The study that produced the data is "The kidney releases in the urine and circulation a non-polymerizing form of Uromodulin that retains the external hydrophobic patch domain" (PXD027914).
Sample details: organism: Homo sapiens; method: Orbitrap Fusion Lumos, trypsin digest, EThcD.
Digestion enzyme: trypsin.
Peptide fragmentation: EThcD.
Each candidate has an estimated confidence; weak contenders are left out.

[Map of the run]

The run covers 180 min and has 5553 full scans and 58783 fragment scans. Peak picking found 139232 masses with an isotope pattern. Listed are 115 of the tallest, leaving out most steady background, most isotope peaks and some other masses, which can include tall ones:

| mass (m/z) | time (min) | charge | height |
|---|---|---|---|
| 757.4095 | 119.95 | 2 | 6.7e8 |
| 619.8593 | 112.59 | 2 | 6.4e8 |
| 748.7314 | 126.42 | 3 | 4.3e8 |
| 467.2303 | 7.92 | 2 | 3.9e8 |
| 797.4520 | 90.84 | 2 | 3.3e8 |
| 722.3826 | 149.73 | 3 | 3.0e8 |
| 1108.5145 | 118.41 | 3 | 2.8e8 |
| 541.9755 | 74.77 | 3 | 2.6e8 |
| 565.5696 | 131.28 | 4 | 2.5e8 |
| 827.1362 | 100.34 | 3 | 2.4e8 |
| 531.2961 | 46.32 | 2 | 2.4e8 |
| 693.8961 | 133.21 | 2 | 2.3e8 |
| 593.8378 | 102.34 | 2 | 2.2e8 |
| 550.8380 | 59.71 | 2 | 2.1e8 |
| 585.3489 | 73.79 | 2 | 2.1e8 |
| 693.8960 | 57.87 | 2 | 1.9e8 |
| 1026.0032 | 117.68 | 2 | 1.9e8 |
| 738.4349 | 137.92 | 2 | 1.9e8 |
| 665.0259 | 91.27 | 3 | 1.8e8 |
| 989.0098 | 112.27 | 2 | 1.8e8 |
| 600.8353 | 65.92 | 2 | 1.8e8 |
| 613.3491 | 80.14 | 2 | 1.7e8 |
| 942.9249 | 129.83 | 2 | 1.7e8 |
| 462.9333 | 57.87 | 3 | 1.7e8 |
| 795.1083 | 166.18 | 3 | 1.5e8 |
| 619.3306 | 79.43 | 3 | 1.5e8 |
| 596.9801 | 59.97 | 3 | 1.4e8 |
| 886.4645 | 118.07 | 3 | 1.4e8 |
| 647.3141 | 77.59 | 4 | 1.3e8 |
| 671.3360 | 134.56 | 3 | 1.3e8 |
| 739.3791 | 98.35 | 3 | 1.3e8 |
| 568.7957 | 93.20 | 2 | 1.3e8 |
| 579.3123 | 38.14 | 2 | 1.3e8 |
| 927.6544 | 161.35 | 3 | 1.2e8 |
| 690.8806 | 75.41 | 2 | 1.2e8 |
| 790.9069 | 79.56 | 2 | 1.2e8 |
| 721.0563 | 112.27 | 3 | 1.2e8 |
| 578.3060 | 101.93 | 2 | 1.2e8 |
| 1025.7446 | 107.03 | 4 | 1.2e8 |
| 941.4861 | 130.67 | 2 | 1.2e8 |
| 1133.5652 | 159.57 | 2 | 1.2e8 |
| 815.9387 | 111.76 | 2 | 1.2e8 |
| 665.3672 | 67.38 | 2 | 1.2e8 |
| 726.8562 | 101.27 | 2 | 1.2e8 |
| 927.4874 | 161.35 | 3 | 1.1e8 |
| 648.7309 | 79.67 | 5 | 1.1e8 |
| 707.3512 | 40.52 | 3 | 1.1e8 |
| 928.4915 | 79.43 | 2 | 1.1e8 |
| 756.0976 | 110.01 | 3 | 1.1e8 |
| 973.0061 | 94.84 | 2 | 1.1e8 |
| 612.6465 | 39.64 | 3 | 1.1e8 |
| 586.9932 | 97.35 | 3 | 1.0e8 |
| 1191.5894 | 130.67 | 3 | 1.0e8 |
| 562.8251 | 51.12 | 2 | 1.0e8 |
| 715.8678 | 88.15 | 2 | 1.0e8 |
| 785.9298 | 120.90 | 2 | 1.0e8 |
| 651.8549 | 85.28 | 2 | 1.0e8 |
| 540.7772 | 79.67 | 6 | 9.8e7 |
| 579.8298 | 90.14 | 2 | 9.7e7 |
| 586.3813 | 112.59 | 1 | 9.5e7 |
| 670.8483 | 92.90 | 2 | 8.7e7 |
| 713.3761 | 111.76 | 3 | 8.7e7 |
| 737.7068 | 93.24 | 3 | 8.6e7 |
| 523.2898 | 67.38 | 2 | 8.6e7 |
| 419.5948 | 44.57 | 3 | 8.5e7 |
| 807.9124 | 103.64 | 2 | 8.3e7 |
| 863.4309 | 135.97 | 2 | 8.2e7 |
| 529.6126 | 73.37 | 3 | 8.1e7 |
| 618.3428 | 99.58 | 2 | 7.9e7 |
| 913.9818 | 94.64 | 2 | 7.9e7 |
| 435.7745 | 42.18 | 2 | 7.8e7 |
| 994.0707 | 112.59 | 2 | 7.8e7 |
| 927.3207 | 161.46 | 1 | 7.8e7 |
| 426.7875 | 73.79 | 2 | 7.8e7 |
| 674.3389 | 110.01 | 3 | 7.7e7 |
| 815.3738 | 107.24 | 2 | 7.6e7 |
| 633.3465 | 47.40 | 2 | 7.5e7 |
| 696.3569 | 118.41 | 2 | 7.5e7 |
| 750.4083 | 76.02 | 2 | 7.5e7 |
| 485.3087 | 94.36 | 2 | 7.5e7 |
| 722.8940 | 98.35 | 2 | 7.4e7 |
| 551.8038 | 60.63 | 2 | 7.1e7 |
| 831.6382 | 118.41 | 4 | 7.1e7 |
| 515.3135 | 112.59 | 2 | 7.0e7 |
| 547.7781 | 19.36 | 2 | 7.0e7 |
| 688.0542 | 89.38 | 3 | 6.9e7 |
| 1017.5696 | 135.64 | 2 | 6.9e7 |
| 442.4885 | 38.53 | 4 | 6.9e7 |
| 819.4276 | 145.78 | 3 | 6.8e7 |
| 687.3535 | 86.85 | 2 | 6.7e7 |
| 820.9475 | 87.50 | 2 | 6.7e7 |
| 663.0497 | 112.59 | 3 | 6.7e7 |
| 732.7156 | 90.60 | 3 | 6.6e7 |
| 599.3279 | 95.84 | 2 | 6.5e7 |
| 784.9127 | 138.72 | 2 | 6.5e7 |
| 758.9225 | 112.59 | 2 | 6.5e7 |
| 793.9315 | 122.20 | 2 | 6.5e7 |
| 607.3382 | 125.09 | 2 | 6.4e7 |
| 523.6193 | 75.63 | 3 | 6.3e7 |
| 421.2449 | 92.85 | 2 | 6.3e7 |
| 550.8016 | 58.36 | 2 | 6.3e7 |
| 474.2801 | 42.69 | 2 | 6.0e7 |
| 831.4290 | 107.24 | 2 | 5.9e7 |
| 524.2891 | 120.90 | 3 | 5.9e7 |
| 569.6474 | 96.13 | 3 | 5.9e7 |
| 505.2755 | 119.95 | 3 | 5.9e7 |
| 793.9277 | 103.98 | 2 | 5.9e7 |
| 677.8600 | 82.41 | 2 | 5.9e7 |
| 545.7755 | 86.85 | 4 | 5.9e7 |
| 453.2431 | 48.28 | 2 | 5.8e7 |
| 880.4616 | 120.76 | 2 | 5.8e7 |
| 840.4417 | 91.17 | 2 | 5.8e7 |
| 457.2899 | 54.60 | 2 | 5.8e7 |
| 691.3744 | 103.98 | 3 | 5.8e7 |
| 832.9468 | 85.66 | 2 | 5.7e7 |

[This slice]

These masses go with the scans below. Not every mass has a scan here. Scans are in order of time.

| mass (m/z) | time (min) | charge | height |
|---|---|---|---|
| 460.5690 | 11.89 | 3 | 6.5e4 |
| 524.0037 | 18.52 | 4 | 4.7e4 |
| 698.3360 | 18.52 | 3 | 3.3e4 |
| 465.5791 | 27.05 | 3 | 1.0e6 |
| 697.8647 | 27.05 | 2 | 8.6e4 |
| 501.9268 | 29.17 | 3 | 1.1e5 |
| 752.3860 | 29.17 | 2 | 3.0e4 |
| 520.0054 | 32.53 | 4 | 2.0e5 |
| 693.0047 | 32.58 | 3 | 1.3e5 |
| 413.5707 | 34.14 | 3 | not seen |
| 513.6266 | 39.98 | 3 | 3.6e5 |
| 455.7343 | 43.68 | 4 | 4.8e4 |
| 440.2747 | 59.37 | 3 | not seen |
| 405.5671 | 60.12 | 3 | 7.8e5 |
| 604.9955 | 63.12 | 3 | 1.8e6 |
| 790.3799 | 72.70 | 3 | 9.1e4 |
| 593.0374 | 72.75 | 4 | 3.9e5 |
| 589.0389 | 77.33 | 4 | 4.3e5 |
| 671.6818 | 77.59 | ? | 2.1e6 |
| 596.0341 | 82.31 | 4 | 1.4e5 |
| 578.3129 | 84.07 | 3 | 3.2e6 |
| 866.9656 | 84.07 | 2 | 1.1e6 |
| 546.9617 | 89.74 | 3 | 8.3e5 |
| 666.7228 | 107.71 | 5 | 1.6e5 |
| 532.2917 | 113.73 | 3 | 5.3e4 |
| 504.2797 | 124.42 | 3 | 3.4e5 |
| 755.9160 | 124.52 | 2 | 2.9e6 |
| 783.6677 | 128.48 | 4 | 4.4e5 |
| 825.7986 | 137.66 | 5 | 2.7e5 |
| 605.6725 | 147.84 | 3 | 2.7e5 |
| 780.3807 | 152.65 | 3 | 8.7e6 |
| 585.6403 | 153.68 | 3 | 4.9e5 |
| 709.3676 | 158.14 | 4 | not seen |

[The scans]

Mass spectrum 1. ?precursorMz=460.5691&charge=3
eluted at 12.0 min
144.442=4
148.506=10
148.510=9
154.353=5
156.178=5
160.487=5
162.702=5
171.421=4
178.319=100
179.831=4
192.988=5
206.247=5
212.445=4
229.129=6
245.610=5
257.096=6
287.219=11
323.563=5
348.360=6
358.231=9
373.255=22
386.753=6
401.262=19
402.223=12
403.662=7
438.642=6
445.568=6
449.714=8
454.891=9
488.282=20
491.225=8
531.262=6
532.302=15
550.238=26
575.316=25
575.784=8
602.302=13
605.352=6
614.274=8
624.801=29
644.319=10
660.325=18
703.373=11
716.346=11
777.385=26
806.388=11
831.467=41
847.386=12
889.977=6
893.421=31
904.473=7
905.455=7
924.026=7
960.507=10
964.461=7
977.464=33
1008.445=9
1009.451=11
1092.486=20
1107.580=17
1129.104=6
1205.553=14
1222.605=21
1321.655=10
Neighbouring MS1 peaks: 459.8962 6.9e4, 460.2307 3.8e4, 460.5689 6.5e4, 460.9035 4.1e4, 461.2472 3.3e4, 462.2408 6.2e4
Ions assigned:
z4: 550.238
z6: 806.388
z7: 893.421
z8: 1008.445
c3: 373.255
c4: 488.282
c5: 575.316
c6: 703.373
c7: 831.467
c8: 960.507
c9: 1107.580
c10: 1222.605
z8+H: 1009.451
precursor-NH3+++: 454.891
Call: NLKDSQKEFDR
Reliability: almost certain

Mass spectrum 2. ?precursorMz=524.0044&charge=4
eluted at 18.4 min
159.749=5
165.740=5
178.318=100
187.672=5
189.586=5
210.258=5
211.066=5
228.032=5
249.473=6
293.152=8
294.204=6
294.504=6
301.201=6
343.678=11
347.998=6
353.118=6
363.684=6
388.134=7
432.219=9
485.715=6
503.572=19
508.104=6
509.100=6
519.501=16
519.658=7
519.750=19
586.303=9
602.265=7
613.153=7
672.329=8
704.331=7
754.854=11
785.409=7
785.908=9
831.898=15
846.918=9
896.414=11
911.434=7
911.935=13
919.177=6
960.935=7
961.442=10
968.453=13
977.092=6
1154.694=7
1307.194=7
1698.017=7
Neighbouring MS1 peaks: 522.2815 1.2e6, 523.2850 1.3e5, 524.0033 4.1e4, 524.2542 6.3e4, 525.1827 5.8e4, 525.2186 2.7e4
Ions assigned:
y12++: 704.331
y13++: 754.854
y13+++: 503.572
z5: 602.265
z15++: 831.898
z16++: 896.414
z17++: 960.935
b5++: 293.152
b6++: 343.678
c3: 432.219
c15++: 846.918
c16++: 911.434
c17++: 968.453
y12-CH4SO++: 672.329
precursor-H2O++++: 519.501
precursor-NH3++++: 519.750
c16++ 13C: 911.935
z17++ 13C: 961.442
Call: REEAVTGQSEM(ox)LKAEENR
Reliability: almost certain

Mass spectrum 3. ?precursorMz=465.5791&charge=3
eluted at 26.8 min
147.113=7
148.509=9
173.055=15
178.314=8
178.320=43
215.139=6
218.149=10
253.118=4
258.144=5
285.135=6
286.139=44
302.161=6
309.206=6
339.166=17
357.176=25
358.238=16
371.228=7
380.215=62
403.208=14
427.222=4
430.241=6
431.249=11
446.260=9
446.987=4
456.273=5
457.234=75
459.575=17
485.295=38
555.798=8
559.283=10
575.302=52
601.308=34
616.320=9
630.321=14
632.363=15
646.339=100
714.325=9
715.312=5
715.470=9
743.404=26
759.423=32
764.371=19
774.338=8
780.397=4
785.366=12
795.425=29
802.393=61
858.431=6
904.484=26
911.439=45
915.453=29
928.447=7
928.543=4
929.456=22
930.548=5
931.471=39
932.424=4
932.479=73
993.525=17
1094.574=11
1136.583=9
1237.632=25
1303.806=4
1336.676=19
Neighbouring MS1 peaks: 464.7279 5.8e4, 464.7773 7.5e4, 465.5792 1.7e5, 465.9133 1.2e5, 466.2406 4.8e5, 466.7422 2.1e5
Ions assigned:
y9++: 555.798
z4: 485.295
z5: 632.363
z6: 795.425
z8: 993.525
z9: 1094.574
z10++: 616.320
b2: 285.135
c2: 302.161
c3: 403.208
c5: 601.308
c6: 764.371
c7: 911.439
c9: 1136.583
c10: 1237.632
precursor-H2O+++: 459.575
Call: FHTTPYFKPTR
Reliability: almost certain

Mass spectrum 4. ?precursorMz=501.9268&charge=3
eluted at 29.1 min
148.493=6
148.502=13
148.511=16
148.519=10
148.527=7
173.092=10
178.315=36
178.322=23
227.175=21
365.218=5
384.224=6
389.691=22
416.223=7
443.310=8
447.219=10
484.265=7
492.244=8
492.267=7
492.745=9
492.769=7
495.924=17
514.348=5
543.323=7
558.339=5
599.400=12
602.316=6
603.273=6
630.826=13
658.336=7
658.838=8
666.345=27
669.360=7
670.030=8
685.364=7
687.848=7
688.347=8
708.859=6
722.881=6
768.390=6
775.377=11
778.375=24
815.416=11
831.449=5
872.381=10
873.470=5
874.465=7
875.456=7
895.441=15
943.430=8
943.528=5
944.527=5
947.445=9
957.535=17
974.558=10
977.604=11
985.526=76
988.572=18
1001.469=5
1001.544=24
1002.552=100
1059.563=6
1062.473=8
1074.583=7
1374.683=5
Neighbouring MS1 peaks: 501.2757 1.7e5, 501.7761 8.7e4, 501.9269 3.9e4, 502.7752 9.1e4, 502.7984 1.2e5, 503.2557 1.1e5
Ions assigned:
y10: 1074.583
y11++: 602.316
y12++: 630.826
y13++: 666.345
z4: 443.310
z5: 558.339
z9: 943.528
z13++: 658.336
z14++: 708.859
b2: 173.092
c5: 447.219
c10: 947.445
c11: 1062.473
c14: 1374.683
c14++: 687.848
z10+H: 1059.563
precursor-H2O+++: 495.924
z13++ 13C: 658.838
c14++ 13C: 688.347
z9 13C: 944.527
Call: ATAGEDTGNLDALKK
Reliability: almost certain

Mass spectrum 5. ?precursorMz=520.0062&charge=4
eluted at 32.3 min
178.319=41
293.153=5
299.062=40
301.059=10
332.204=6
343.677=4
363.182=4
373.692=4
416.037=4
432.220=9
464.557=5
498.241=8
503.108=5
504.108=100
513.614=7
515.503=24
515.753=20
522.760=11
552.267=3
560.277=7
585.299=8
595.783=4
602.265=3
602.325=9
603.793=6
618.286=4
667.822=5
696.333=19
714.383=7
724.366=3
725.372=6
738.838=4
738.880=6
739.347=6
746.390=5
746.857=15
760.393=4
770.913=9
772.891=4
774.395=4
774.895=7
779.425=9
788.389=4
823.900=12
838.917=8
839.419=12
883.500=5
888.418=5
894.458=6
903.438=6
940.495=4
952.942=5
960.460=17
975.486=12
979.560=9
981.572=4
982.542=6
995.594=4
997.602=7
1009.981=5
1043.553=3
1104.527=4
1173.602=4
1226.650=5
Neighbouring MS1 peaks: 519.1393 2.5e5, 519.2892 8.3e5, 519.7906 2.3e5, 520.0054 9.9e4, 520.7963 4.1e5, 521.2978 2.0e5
Compared with scan 2, this peptide measures about 15.99 Da lighter. Shared peaks include that scan's b5++, b6++, c3 and z5. Shifted by that mass, divided by the ion's charge: scan 2's c15++ to 838.917, c16++ to 903.438, c17++ to 960.460, y12++ to 696.333, y13++ to 746.857.
Ions assigned:
y5: 618.286
y6++: 373.692
y9++: 560.277
y10++: 603.793
y11++: 667.822
y12++: 696.333
y12+++: 464.557
y13++: 746.857
y13+++: 498.241
z5: 602.265
z9++: 552.267
z10++: 595.783
z14++: 788.389
z15++: 823.900
z16++: 888.418
z17++: 952.942
b5: 585.299
b5++: 293.153
b6++: 343.677
c3: 432.220
c5: 602.325
c7: 760.393
c9: 975.486
c10: 1104.527
c13++: 738.880
c14++: 774.395
c15++: 838.917
c16++: 903.438
c17++: 960.460
b7-H2O++: 363.182
precursor-H2O++++: 515.503
precursor-NH3++++: 515.753
c14++ 13C: 774.895
c15++ 13C: 839.419
Call: REEAVTGQSEMLKAEENR
Reliability: almost certain

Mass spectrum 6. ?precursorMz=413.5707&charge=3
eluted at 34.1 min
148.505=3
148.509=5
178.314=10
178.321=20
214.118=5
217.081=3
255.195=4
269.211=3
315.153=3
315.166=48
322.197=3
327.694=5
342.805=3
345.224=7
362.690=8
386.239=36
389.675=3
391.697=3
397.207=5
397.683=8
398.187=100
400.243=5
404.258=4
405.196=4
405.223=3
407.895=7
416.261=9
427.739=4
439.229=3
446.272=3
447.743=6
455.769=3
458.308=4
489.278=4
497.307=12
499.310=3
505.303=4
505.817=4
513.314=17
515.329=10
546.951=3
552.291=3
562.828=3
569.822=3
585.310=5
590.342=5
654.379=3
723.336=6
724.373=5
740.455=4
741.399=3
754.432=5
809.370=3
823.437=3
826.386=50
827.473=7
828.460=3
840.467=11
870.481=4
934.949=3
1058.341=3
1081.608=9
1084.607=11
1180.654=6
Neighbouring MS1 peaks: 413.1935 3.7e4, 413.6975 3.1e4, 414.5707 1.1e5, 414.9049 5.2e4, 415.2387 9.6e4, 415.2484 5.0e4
Ions assigned:
y3: 345.224
y4: 416.261
y5: 515.329
y6++: 322.197
y10++: 562.828
z4: 400.243
z5: 499.310
z7: 740.455
z9++: 497.307
b6: 724.373
b6++: 362.690
b7: 823.437
b8++: 447.743
c6: 741.399
c7: 840.467
c10: 1081.608
b8-NH3++: 439.229
precursor-NH3+++: 407.895
Call: NDRPLQVAGIR
Reliability: almost certain

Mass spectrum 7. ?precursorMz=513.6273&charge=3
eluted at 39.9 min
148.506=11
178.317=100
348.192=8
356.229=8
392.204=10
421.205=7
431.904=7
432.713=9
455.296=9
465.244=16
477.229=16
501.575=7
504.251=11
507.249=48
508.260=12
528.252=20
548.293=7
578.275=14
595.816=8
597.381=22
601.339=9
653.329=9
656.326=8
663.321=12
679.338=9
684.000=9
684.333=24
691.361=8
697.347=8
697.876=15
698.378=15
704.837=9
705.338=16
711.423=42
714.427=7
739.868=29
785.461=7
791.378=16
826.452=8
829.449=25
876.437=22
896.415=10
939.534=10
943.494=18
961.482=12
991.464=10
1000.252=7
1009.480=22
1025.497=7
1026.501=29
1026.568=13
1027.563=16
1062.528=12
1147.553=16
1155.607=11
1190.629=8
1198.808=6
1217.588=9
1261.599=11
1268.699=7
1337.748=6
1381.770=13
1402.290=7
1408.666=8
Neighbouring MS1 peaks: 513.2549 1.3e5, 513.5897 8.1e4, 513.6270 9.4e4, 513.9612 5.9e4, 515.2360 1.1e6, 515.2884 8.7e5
Ions assigned:
z5: 601.339
z6: 714.427
z7: 829.449
z8: 943.494
z12++: 697.876
c5: 597.381
c6: 711.423
c7: 826.452
c8: 939.534
c9: 1026.568
c10: 1155.607
c11: 1268.699
c12: 1381.770
z12++ 13C: 698.378
c9 13C: 1027.563
Call: KRPPTNDLSEIIR
Reliability: almost certain

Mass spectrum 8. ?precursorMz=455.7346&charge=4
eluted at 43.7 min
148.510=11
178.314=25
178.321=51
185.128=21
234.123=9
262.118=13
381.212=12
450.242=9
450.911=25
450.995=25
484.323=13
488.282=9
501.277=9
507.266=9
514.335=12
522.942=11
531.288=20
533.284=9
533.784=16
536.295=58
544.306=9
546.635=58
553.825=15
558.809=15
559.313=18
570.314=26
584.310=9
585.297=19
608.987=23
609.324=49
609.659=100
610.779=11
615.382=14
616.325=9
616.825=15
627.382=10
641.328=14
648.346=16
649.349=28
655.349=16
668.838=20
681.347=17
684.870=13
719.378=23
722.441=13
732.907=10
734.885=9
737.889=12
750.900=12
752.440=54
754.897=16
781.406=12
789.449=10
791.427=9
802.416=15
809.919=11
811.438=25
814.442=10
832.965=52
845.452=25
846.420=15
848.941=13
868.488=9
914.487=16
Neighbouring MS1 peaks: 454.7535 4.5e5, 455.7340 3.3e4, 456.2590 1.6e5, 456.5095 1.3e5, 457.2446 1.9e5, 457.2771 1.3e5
Ions assigned: no ion series assigned
Call: unidentified

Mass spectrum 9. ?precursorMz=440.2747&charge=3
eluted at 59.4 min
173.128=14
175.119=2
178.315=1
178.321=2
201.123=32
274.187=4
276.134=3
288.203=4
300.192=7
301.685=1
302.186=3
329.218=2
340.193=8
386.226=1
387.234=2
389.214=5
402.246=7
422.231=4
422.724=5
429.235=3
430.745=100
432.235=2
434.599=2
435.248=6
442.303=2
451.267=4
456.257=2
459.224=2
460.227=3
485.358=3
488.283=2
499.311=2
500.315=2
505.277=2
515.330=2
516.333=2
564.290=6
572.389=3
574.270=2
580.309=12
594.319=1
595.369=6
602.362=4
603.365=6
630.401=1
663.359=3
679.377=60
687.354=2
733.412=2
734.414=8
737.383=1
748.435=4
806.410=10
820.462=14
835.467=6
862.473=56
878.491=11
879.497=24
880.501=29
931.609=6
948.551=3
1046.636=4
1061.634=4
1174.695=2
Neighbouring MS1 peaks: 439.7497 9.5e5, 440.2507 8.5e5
Ions assigned:
z4: 485.358
z5: 572.389
z8: 931.609
z9: 1046.636
z10: 1174.695
c2: 274.187
c3: 389.214
c4: 488.283
c6: 748.435
c7: 835.467
c8: 948.551
c9: 1061.634
c10++: 595.369
precursor-NH3+++: 434.599
Call: KQDVIFSLLKK
Reliability: highly likely

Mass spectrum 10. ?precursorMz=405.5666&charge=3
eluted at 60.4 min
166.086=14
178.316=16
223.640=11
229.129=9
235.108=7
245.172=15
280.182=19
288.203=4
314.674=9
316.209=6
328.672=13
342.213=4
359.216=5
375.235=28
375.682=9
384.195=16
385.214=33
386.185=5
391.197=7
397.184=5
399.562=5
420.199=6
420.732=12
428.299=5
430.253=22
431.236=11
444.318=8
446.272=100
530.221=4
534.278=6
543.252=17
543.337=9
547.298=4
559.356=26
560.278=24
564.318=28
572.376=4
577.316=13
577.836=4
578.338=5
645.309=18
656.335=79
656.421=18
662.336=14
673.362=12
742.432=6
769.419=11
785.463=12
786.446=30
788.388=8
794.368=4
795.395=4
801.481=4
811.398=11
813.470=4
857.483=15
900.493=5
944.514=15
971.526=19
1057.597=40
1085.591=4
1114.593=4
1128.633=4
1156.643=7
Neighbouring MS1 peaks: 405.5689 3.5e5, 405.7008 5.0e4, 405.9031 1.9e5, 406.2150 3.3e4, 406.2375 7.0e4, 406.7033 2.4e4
Ions assigned:
y2: 288.203
y3: 375.235
y4: 446.272
y4++: 223.640
y5: 559.356
y5++: 280.182
y7: 801.481
z3: 359.216
z4: 430.253
z5: 543.337
z6: 656.421
z7: 785.463
z8: 900.493
z9: 971.526
z10++: 564.318
b5: 543.252
b6: 656.335
b6++: 328.672
b7: 769.419
b7++: 385.214
b8++: 420.732
c2: 245.172
c3: 316.209
c4: 431.236
c5: 560.278
c6: 673.362
c7: 786.446
c8: 857.483
c9: 944.514
c10: 1057.597
z10+H: 1128.633
b4-NH3: 397.184
precursor-H2O+++: 399.562
Call: ARADELIASLR
Reliability: almost certain

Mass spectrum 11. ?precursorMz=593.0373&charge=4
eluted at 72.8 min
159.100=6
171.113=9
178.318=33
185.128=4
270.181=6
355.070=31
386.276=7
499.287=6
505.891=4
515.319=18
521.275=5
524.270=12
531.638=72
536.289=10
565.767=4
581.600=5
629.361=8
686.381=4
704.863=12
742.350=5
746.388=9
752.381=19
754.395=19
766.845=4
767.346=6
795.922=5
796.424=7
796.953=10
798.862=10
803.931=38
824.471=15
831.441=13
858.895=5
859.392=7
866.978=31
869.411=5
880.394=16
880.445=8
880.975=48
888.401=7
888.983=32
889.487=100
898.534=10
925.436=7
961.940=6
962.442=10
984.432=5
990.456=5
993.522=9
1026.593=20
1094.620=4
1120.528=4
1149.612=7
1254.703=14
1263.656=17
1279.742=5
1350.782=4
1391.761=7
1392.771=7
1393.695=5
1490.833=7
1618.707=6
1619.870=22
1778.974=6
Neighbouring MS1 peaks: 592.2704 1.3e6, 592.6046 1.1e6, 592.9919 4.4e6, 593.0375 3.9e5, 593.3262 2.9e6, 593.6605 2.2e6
Ions assigned:
y15++: 869.411
z16++: 925.436
b13+++: 505.891
b15+++: 581.600
c4: 521.275
c10++: 565.767
c13++: 766.845
c16++: 961.940
c17++: 990.456
c19++: 1120.528
c13++ 13C: 767.346
c16++ 13C: 962.442
Call: VM(ox)KEQGTHEGC(cam)IEQVYGLFK
Reliability: highly likely

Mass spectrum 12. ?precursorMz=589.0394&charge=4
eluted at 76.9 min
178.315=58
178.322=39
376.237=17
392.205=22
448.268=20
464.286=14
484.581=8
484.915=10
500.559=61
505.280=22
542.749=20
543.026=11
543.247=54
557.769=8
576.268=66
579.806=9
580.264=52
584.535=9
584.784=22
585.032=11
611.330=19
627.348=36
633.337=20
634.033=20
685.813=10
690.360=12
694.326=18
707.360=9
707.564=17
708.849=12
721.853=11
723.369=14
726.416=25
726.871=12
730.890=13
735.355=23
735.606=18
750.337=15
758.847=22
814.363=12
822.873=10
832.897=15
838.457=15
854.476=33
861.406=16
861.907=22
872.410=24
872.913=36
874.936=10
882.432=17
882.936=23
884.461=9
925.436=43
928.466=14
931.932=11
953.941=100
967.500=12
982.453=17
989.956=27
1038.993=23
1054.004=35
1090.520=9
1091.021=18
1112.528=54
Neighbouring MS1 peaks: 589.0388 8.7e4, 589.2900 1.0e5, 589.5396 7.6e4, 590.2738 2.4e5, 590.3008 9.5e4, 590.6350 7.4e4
Against scan 11, this peptide measures about 15.99 Da lighter. Recurring here: scan 11's z16++. Moved by the same mass, divided by the ion's charge: scan 11's b13+++ to 500.559, b15+++ to 576.268, c4 to 505.280, c10++ to 557.769, c13++ to 758.847.
Ions assigned:
y4: 464.286
y5: 627.348
y6: 726.416
y7: 854.476
y12++: 721.853
z4: 448.268
z5: 611.330
z7: 838.457
z8: 967.500
z14++: 832.897
z15++: 861.406
z16++: 925.436
z17++: 989.956
z18++: 1054.004
b12++: 685.813
b13++: 750.337
b13+++: 500.559
b14++: 814.363
b14+++: 543.247
b15+++: 576.268
c3: 376.237
c4: 505.280
c5: 633.337
c6: 690.360
c8: 928.466
c10++: 557.769
c12++: 694.326
c13++: 758.847
c14++: 822.873
c15++: 872.410
c16++: 953.941
c17++: 982.453
c18++: 1038.993
c19++: 1112.528
precursor-H2O++++: 584.535
precursor-NH3++++: 584.784
precursor-NH3++++ 13C: 585.032
z15++ 13C: 861.907
c15++ 13C: 872.913
Call: VMKEQGTHEGC(cam)IEQVYGLFK
Reliability: almost certain

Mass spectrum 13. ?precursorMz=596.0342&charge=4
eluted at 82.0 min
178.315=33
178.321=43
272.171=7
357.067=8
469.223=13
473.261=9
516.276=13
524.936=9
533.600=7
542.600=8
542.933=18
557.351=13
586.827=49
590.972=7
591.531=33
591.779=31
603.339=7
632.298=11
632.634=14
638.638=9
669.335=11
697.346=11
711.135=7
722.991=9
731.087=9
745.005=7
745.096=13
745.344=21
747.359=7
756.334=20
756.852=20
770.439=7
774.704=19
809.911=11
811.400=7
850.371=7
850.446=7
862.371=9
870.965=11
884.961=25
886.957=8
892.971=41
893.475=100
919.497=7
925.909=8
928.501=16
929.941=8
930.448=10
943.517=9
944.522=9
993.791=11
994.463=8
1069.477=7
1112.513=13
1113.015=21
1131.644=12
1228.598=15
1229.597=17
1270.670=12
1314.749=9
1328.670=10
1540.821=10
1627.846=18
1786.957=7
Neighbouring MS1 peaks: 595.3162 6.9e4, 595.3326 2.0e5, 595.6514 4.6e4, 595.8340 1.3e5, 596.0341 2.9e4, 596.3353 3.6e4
Ions assigned:
y3: 469.223
y6: 756.334
y9: 1112.513
y19++: 1113.015
z18++: 1069.477
b13++: 756.852
b14+++: 542.600
c5: 603.339
c16++: 929.941
precursor-H2O++++: 591.531
precursor-NH3++++: 591.779
c16++ 13C: 930.448
Call: RAVVC(cam)NIGHFDNEIDTAFM(ox)R
Reliability: highly likely

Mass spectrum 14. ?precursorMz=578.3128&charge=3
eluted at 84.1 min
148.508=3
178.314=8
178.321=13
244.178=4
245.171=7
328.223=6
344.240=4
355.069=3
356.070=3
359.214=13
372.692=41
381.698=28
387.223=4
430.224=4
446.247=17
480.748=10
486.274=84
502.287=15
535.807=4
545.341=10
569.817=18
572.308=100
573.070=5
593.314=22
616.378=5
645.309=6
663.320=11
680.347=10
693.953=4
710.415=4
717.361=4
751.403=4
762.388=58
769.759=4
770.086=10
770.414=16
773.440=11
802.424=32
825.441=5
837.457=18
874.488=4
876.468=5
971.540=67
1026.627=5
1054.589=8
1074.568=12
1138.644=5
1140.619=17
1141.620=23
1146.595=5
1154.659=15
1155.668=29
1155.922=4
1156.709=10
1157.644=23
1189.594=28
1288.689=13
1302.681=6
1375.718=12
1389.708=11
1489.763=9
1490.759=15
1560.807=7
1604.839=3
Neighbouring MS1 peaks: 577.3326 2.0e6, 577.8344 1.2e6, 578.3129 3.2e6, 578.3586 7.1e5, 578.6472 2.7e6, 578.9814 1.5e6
Ions assigned:
y7: 773.440
y7++: 387.223
y8: 874.488
y9: 971.540
y9++: 486.274
y10++: 535.807
y11: 1157.644
z2: 244.178
z5: 545.341
z10: 1054.589
z11: 1141.620
z12: 1288.689
z13: 1375.718
z14: 1489.763
z15: 1560.807
b6: 663.320
b7: 762.388
b7++: 381.698
b8++: 430.224
b9++: 480.748
c2: 245.171
c3: 359.214
c4: 446.247
c5: 593.314
c6: 680.347
c8: 876.468
c10: 1074.568
c11: 1189.594
c12: 1302.681
c13: 1389.708
c14: 1490.759
c15++: 802.424
y11-NH3: 1140.619
b6-H2O: 645.309
b7-H2O++: 372.692
precursor-H2O+++: 572.308
Call: RANSFSVPTPDLSTLK
Reliability: almost certain

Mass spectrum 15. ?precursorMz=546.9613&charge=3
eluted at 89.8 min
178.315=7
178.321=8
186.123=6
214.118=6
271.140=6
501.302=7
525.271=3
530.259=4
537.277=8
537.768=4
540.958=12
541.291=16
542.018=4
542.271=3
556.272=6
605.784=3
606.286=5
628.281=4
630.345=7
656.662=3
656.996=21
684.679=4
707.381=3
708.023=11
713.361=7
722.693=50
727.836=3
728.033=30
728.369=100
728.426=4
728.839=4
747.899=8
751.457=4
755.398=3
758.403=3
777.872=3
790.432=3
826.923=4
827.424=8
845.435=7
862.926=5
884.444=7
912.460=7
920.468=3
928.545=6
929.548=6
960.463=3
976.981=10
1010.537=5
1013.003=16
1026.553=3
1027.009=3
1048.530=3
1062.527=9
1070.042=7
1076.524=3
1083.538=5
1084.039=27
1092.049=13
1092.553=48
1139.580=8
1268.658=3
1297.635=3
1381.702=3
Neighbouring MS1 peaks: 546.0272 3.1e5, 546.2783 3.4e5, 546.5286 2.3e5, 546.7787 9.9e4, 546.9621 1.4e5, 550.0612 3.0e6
Ions assigned:
y10: 1026.553
z10: 1010.537
z11: 1139.580
z13: 1381.702
z14++: 747.899
c4: 501.302
c5: 630.345
c7: 758.403
c8: 845.435
c9: 960.463
c12: 1297.635
c14++: 755.398
precursor-H2O+++: 540.958
precursor-H2O+++ 13C: 541.291
Call: QLLEEAGSDLSHIVK
Reliability: highly likely

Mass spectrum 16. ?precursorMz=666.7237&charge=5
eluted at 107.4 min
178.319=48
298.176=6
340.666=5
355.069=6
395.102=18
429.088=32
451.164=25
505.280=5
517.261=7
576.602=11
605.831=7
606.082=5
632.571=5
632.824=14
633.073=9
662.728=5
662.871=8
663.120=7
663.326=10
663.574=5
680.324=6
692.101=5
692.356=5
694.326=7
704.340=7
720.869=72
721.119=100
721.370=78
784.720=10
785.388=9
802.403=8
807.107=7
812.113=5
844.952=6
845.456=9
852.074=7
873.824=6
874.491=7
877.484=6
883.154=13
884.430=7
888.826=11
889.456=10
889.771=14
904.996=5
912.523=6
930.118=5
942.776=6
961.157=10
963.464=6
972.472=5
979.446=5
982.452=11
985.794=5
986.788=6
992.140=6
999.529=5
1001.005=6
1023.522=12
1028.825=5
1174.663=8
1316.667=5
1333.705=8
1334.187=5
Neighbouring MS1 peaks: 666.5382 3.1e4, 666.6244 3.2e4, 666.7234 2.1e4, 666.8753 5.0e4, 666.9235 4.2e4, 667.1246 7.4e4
Relative to scan 12, this peptide measures about 976.45 Da heavier. The peaks in common include scan 12's c4, c12++ and c17++.
Ions assigned:
y5: 517.261
y6: 680.324
y6++: 340.666
y12++: 692.356
y13++: 720.869
y14++: 802.403
z9: 979.446
z17++: 972.472
z25+++: 942.776
z26+++: 985.794
c4: 505.280
c12++: 694.326
c17++: 982.452
c20+++: 784.720
c22+++: 852.074
c23+++: 889.771
c26+++: 992.140
precursor-H2O^5: 663.120
precursor-H2O^5 13C: 663.326
y13++ 13C: 721.370
Call: VMKEQGTHEGC(cam)IEQVYGLFKDSLYGSEPK
Reliability: highly likely

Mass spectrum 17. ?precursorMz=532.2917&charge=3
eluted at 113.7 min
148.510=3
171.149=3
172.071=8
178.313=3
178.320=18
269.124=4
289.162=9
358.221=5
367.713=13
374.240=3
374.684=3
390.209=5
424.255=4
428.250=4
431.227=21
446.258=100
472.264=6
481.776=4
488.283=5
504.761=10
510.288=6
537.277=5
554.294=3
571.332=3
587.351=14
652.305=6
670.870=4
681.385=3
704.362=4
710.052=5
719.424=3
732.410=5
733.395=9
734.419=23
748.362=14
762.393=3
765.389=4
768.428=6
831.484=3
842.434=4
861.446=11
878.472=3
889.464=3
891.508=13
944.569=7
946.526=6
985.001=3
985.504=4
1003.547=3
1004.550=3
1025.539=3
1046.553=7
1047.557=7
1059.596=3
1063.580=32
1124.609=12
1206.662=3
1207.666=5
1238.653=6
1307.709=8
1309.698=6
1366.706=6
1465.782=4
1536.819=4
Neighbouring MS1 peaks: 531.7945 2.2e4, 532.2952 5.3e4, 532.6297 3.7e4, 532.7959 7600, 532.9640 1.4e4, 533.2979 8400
Ions assigned:
y4: 374.240
y5: 488.283
y6: 587.351
y7: 734.419
y7++: 367.713
y8++: 424.255
z4: 358.221
z5: 472.264
z6: 571.332
z8: 831.484
z9: 944.569
z10: 1059.596
z11: 1206.662
z12: 1307.709
z13++: 732.410
b6: 748.362
b6++: 374.684
b7: 861.446
b7++: 431.227
b8++: 504.761
b9++: 554.294
c2: 289.162
c3: 390.209
c4: 537.277
c5: 652.305
c6: 765.389
c7: 878.472
c8: 1025.539
c9: 1124.609
c10: 1238.653
c11: 1309.698
c12: 1366.706
c13: 1465.782
c13++: 733.395
z11+H: 1207.666
Call: DRTFDLLFVNAGVK
Reliability: almost certain

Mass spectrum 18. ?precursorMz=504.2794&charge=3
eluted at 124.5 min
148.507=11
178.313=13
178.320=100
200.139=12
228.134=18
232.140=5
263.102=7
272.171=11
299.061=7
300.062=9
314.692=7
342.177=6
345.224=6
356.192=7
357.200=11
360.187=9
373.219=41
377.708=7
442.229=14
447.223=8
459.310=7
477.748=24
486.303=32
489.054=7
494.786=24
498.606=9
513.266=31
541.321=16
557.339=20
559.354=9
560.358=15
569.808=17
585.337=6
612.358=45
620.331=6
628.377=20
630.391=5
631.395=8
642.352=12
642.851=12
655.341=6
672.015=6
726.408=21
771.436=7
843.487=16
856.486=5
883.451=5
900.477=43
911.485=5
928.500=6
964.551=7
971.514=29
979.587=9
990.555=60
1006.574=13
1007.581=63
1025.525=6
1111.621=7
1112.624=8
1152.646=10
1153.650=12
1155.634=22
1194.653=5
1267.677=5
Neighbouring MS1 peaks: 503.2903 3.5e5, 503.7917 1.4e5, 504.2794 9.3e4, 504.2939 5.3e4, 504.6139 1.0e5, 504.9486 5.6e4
Ions assigned:
y2: 272.171
y3: 373.219
y4: 486.303
y5: 557.339
y6: 628.377
y6++: 314.692
y8: 856.486
y12++: 642.352
z3: 357.200
z5: 541.321
z6: 612.358
z11: 1152.646
z12: 1267.677
b2: 228.134
b6: 655.341
b8: 883.451
b10: 1025.525
c3: 360.187
c7: 771.436
c8: 900.477
c9: 971.514
c11: 1155.634
y3-NH3: 356.192
z11+H: 1153.650
a2: 200.139
precursor-NH3+++: 498.606
y12++ 13C: 642.851
Call: NIDLAQVEAAITPR
Reliability: almost certain
Probable second peptide in the scan: FDLATILGR (2+, m/z 503.29): y2 232.140, b2 263.102, y3 345.224, b4 447.223, y5 559.354, y6 630.391

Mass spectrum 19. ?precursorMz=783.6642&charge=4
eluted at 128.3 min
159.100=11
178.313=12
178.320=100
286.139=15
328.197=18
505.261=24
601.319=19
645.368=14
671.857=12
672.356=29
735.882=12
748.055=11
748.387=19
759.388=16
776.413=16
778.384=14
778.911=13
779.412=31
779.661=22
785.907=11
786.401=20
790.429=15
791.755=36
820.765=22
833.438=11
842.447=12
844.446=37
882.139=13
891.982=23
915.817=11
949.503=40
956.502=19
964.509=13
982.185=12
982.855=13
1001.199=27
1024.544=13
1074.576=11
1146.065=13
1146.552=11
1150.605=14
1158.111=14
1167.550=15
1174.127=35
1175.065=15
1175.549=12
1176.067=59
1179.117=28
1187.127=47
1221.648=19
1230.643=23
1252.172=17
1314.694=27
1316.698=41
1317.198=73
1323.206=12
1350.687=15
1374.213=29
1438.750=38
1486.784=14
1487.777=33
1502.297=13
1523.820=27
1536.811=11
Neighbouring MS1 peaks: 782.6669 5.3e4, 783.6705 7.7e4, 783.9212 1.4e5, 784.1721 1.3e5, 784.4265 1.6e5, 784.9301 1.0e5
Ions assigned:
y18++: 964.509
y22++: 1187.127
y22+++: 791.755
y23++: 1230.643
y23+++: 820.765
y24+++: 844.446
y25+++: 882.139
y26+++: 915.817
y27+++: 949.503
z1: 159.100
z6: 786.401
z15++: 785.907
z16++: 842.447
z17++: 891.982
z18++: 956.502
z21++: 1150.605
z22++: 1179.117
z25++: 1314.694
b3: 286.139
b6: 601.319
b7: 672.356
b8: 759.388
c5: 505.261
c8: 776.413
c9: 833.438
c11: 1074.576
c12: 1221.648
c13: 1350.687
c24++: 1174.127
c25++: 1252.172
c26++: 1316.698
c27++: 1374.213
c29++: 1487.777
precursor-NH3++++: 779.412
precursor-NH3++++ 13C: 779.661
c26++ 13C: 1317.198
Call: DGITTLASGLQFEVLTAGTGAKPTREDQVR
Reliability: almost certain

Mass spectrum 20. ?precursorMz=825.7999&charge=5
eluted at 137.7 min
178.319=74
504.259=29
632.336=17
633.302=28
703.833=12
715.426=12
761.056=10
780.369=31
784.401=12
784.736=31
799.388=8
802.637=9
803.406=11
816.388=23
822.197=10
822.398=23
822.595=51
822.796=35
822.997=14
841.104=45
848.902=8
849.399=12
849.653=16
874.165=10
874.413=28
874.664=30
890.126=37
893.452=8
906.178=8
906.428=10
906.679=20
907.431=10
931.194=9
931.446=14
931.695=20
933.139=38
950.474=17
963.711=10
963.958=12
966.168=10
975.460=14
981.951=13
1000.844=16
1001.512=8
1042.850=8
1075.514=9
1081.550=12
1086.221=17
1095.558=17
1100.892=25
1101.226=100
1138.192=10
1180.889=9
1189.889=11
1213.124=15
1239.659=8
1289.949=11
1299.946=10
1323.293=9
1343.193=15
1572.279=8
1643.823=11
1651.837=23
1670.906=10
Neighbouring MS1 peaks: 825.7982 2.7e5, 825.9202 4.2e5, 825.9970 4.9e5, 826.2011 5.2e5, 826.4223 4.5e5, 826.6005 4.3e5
Ions assigned: no ion series assigned
Call: unknown
A peptide near this m/z would explain some peaks: LGDNTC(cam)AVAVHNHGPAIPQTLLAGLFEPMTR (4+, m/z 825.92): y4 504.259, y5 633.302, y6 780.369, y7 893.452, y8 950.474

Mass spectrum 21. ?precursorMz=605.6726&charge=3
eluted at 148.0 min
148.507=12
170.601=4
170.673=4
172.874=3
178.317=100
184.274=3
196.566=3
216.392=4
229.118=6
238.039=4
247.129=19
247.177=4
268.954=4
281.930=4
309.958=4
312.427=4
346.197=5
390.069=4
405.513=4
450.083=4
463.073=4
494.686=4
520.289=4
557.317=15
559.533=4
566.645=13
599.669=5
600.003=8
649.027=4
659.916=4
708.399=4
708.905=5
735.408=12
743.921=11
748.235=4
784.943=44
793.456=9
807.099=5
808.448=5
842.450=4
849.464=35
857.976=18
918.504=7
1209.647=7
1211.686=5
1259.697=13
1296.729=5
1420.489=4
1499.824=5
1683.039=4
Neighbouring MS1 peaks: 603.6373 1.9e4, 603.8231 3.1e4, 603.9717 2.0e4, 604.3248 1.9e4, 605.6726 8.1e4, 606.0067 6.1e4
Ions assigned:
y2: 247.129
y3: 346.197
z5: 557.317
z12: 1296.729
b13++: 735.408
b14++: 784.943
b15++: 849.464
c2: 247.177
c4: 520.289
c8: 918.504
c11: 1259.697
c12++: 708.399
c13++: 743.921
c14++: 793.456
c15++: 857.976
y2-H2O: 229.118
precursor-H2O+++: 599.669
precursor-H2O+++ 13C: 600.003
c12++ 13C: 708.905
Call: TKSWALVDVLERAVEV
Reliability: almost certain

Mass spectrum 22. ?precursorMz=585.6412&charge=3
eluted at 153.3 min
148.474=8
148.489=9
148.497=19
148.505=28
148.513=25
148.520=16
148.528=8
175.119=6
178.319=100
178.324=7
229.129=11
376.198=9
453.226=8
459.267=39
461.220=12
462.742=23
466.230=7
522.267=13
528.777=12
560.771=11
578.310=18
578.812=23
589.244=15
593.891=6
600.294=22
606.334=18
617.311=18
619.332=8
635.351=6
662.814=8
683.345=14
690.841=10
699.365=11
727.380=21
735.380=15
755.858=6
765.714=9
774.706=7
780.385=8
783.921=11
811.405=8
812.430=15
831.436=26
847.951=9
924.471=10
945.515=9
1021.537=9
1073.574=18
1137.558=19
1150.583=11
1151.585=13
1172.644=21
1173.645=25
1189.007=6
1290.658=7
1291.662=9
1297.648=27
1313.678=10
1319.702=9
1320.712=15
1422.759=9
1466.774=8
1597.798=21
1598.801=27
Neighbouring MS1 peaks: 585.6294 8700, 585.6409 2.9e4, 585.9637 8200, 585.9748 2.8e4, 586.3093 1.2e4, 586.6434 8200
Ions assigned:
y1: 175.119
y3: 453.226
y4: 600.294
y5: 699.365
y7: 924.471
y7++: 462.742
y10: 1313.678
z5: 683.345
z6: 811.405
z8: 1021.537
z9: 1150.583
z10: 1297.648
z11++: 727.380
z12++: 783.921
z13++: 812.430
b7: 831.436
b9++: 528.777
b10++: 578.310
c4: 459.267
c5: 606.334
c6: 735.380
c8: 945.515
c9: 1073.574
c10: 1172.644
c11: 1319.702
c12: 1466.774
z9+H: 1151.585
internal QVFF: 522.267
b10++ 13C: 578.812
c10 13C: 1173.645
c11 13C: 1320.712
Call: DGIRFELPQVFFMR
Reliability: almost certain

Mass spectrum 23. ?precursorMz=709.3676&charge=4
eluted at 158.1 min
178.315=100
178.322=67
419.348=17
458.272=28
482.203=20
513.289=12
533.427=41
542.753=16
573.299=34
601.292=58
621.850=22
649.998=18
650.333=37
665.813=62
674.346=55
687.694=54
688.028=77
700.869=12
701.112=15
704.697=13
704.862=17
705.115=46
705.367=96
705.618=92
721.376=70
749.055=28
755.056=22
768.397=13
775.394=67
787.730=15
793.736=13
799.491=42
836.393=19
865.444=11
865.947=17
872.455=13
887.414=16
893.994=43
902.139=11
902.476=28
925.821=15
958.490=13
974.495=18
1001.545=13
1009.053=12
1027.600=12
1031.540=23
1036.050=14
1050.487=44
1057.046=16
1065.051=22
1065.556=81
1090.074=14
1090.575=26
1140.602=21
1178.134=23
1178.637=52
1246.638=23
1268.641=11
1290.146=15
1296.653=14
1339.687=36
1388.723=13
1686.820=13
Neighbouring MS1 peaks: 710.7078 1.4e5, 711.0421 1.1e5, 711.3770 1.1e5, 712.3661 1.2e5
Ions assigned:
y4: 458.272
y5: 573.299
y6: 674.346
y7: 775.394
y18++: 1009.053
y21++: 1178.637
y23+++: 902.476
z8: 872.455
z16++: 893.994
z19++: 1065.556
y19-NH3++: 1065.051
precursor-H2O++++: 704.862
precursor-NH3++++: 705.115
precursor-NH3++++ 13C: 705.367
precursor-NH3++++ 13C2: 705.618
Call: EYWLPEDVKIDNLIFAITTDPSVR
Reliability: highly likely

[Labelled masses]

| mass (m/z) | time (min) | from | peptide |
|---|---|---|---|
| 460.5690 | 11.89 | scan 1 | NLKDSQKEFDR |
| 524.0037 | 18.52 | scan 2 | REEAVTGQSEM(ox)LKAEENR |
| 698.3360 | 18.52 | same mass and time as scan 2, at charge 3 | REEAVTGQSEM(ox)LKAEENR |
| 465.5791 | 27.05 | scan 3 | FHTTPYFKPTR |
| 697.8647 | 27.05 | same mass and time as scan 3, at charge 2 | FHTTPYFKPTR |
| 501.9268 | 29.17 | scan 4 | ATAGEDTGNLDALKK |
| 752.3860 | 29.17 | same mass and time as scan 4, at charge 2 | ATAGEDTGNLDALKK |
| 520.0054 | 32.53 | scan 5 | REEAVTGQSEMLKAEENR |
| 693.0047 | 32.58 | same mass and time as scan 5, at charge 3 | REEAVTGQSEMLKAEENR |
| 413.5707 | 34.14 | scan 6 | NDRPLQVAGIR |
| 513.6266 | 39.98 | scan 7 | KRPPTNDLSEIIR |
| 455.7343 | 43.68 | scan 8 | unlabelled |
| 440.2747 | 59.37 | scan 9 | KQDVIFSLLKK |
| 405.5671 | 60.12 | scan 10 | ARADELIASLR |
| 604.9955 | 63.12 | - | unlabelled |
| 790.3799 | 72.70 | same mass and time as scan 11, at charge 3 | VM(ox)KEQGTHEGC(cam)IEQVYGLFK |
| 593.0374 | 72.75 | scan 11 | VM(ox)KEQGTHEGC(cam)IEQVYGLFK |
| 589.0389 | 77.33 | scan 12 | VMKEQGTHEGC(cam)IEQVYGLFK |
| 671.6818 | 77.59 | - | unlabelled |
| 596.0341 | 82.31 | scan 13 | RAVVC(cam)NIGHFDNEIDTAFM(ox)R |
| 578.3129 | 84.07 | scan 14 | RANSFSVPTPDLSTLK |
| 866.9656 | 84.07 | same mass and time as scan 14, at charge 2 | RANSFSVPTPDLSTLK |
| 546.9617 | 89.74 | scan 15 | QLLEEAGSDLSHIVK |
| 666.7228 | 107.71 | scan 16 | VMKEQGTHEGC(cam)IEQVYGLFKDSLYGSEPK |
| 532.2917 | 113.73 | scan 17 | DRTFDLLFVNAGVK |
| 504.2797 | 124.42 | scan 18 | NIDLAQVEAAITPR |
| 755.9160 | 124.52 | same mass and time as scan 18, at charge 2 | NIDLAQVEAAITPR |
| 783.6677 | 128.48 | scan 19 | DGITTLASGLQFEVLTAGTGAKPTREDQVR |
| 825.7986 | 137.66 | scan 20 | unlabelled |
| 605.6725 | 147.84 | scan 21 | TKSWALVDVLERAVEV |
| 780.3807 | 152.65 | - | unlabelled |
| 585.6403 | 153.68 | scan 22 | DGIRFELPQVFFMR |
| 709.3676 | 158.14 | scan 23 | EYWLPEDVKIDNLIFAITTDPSVR |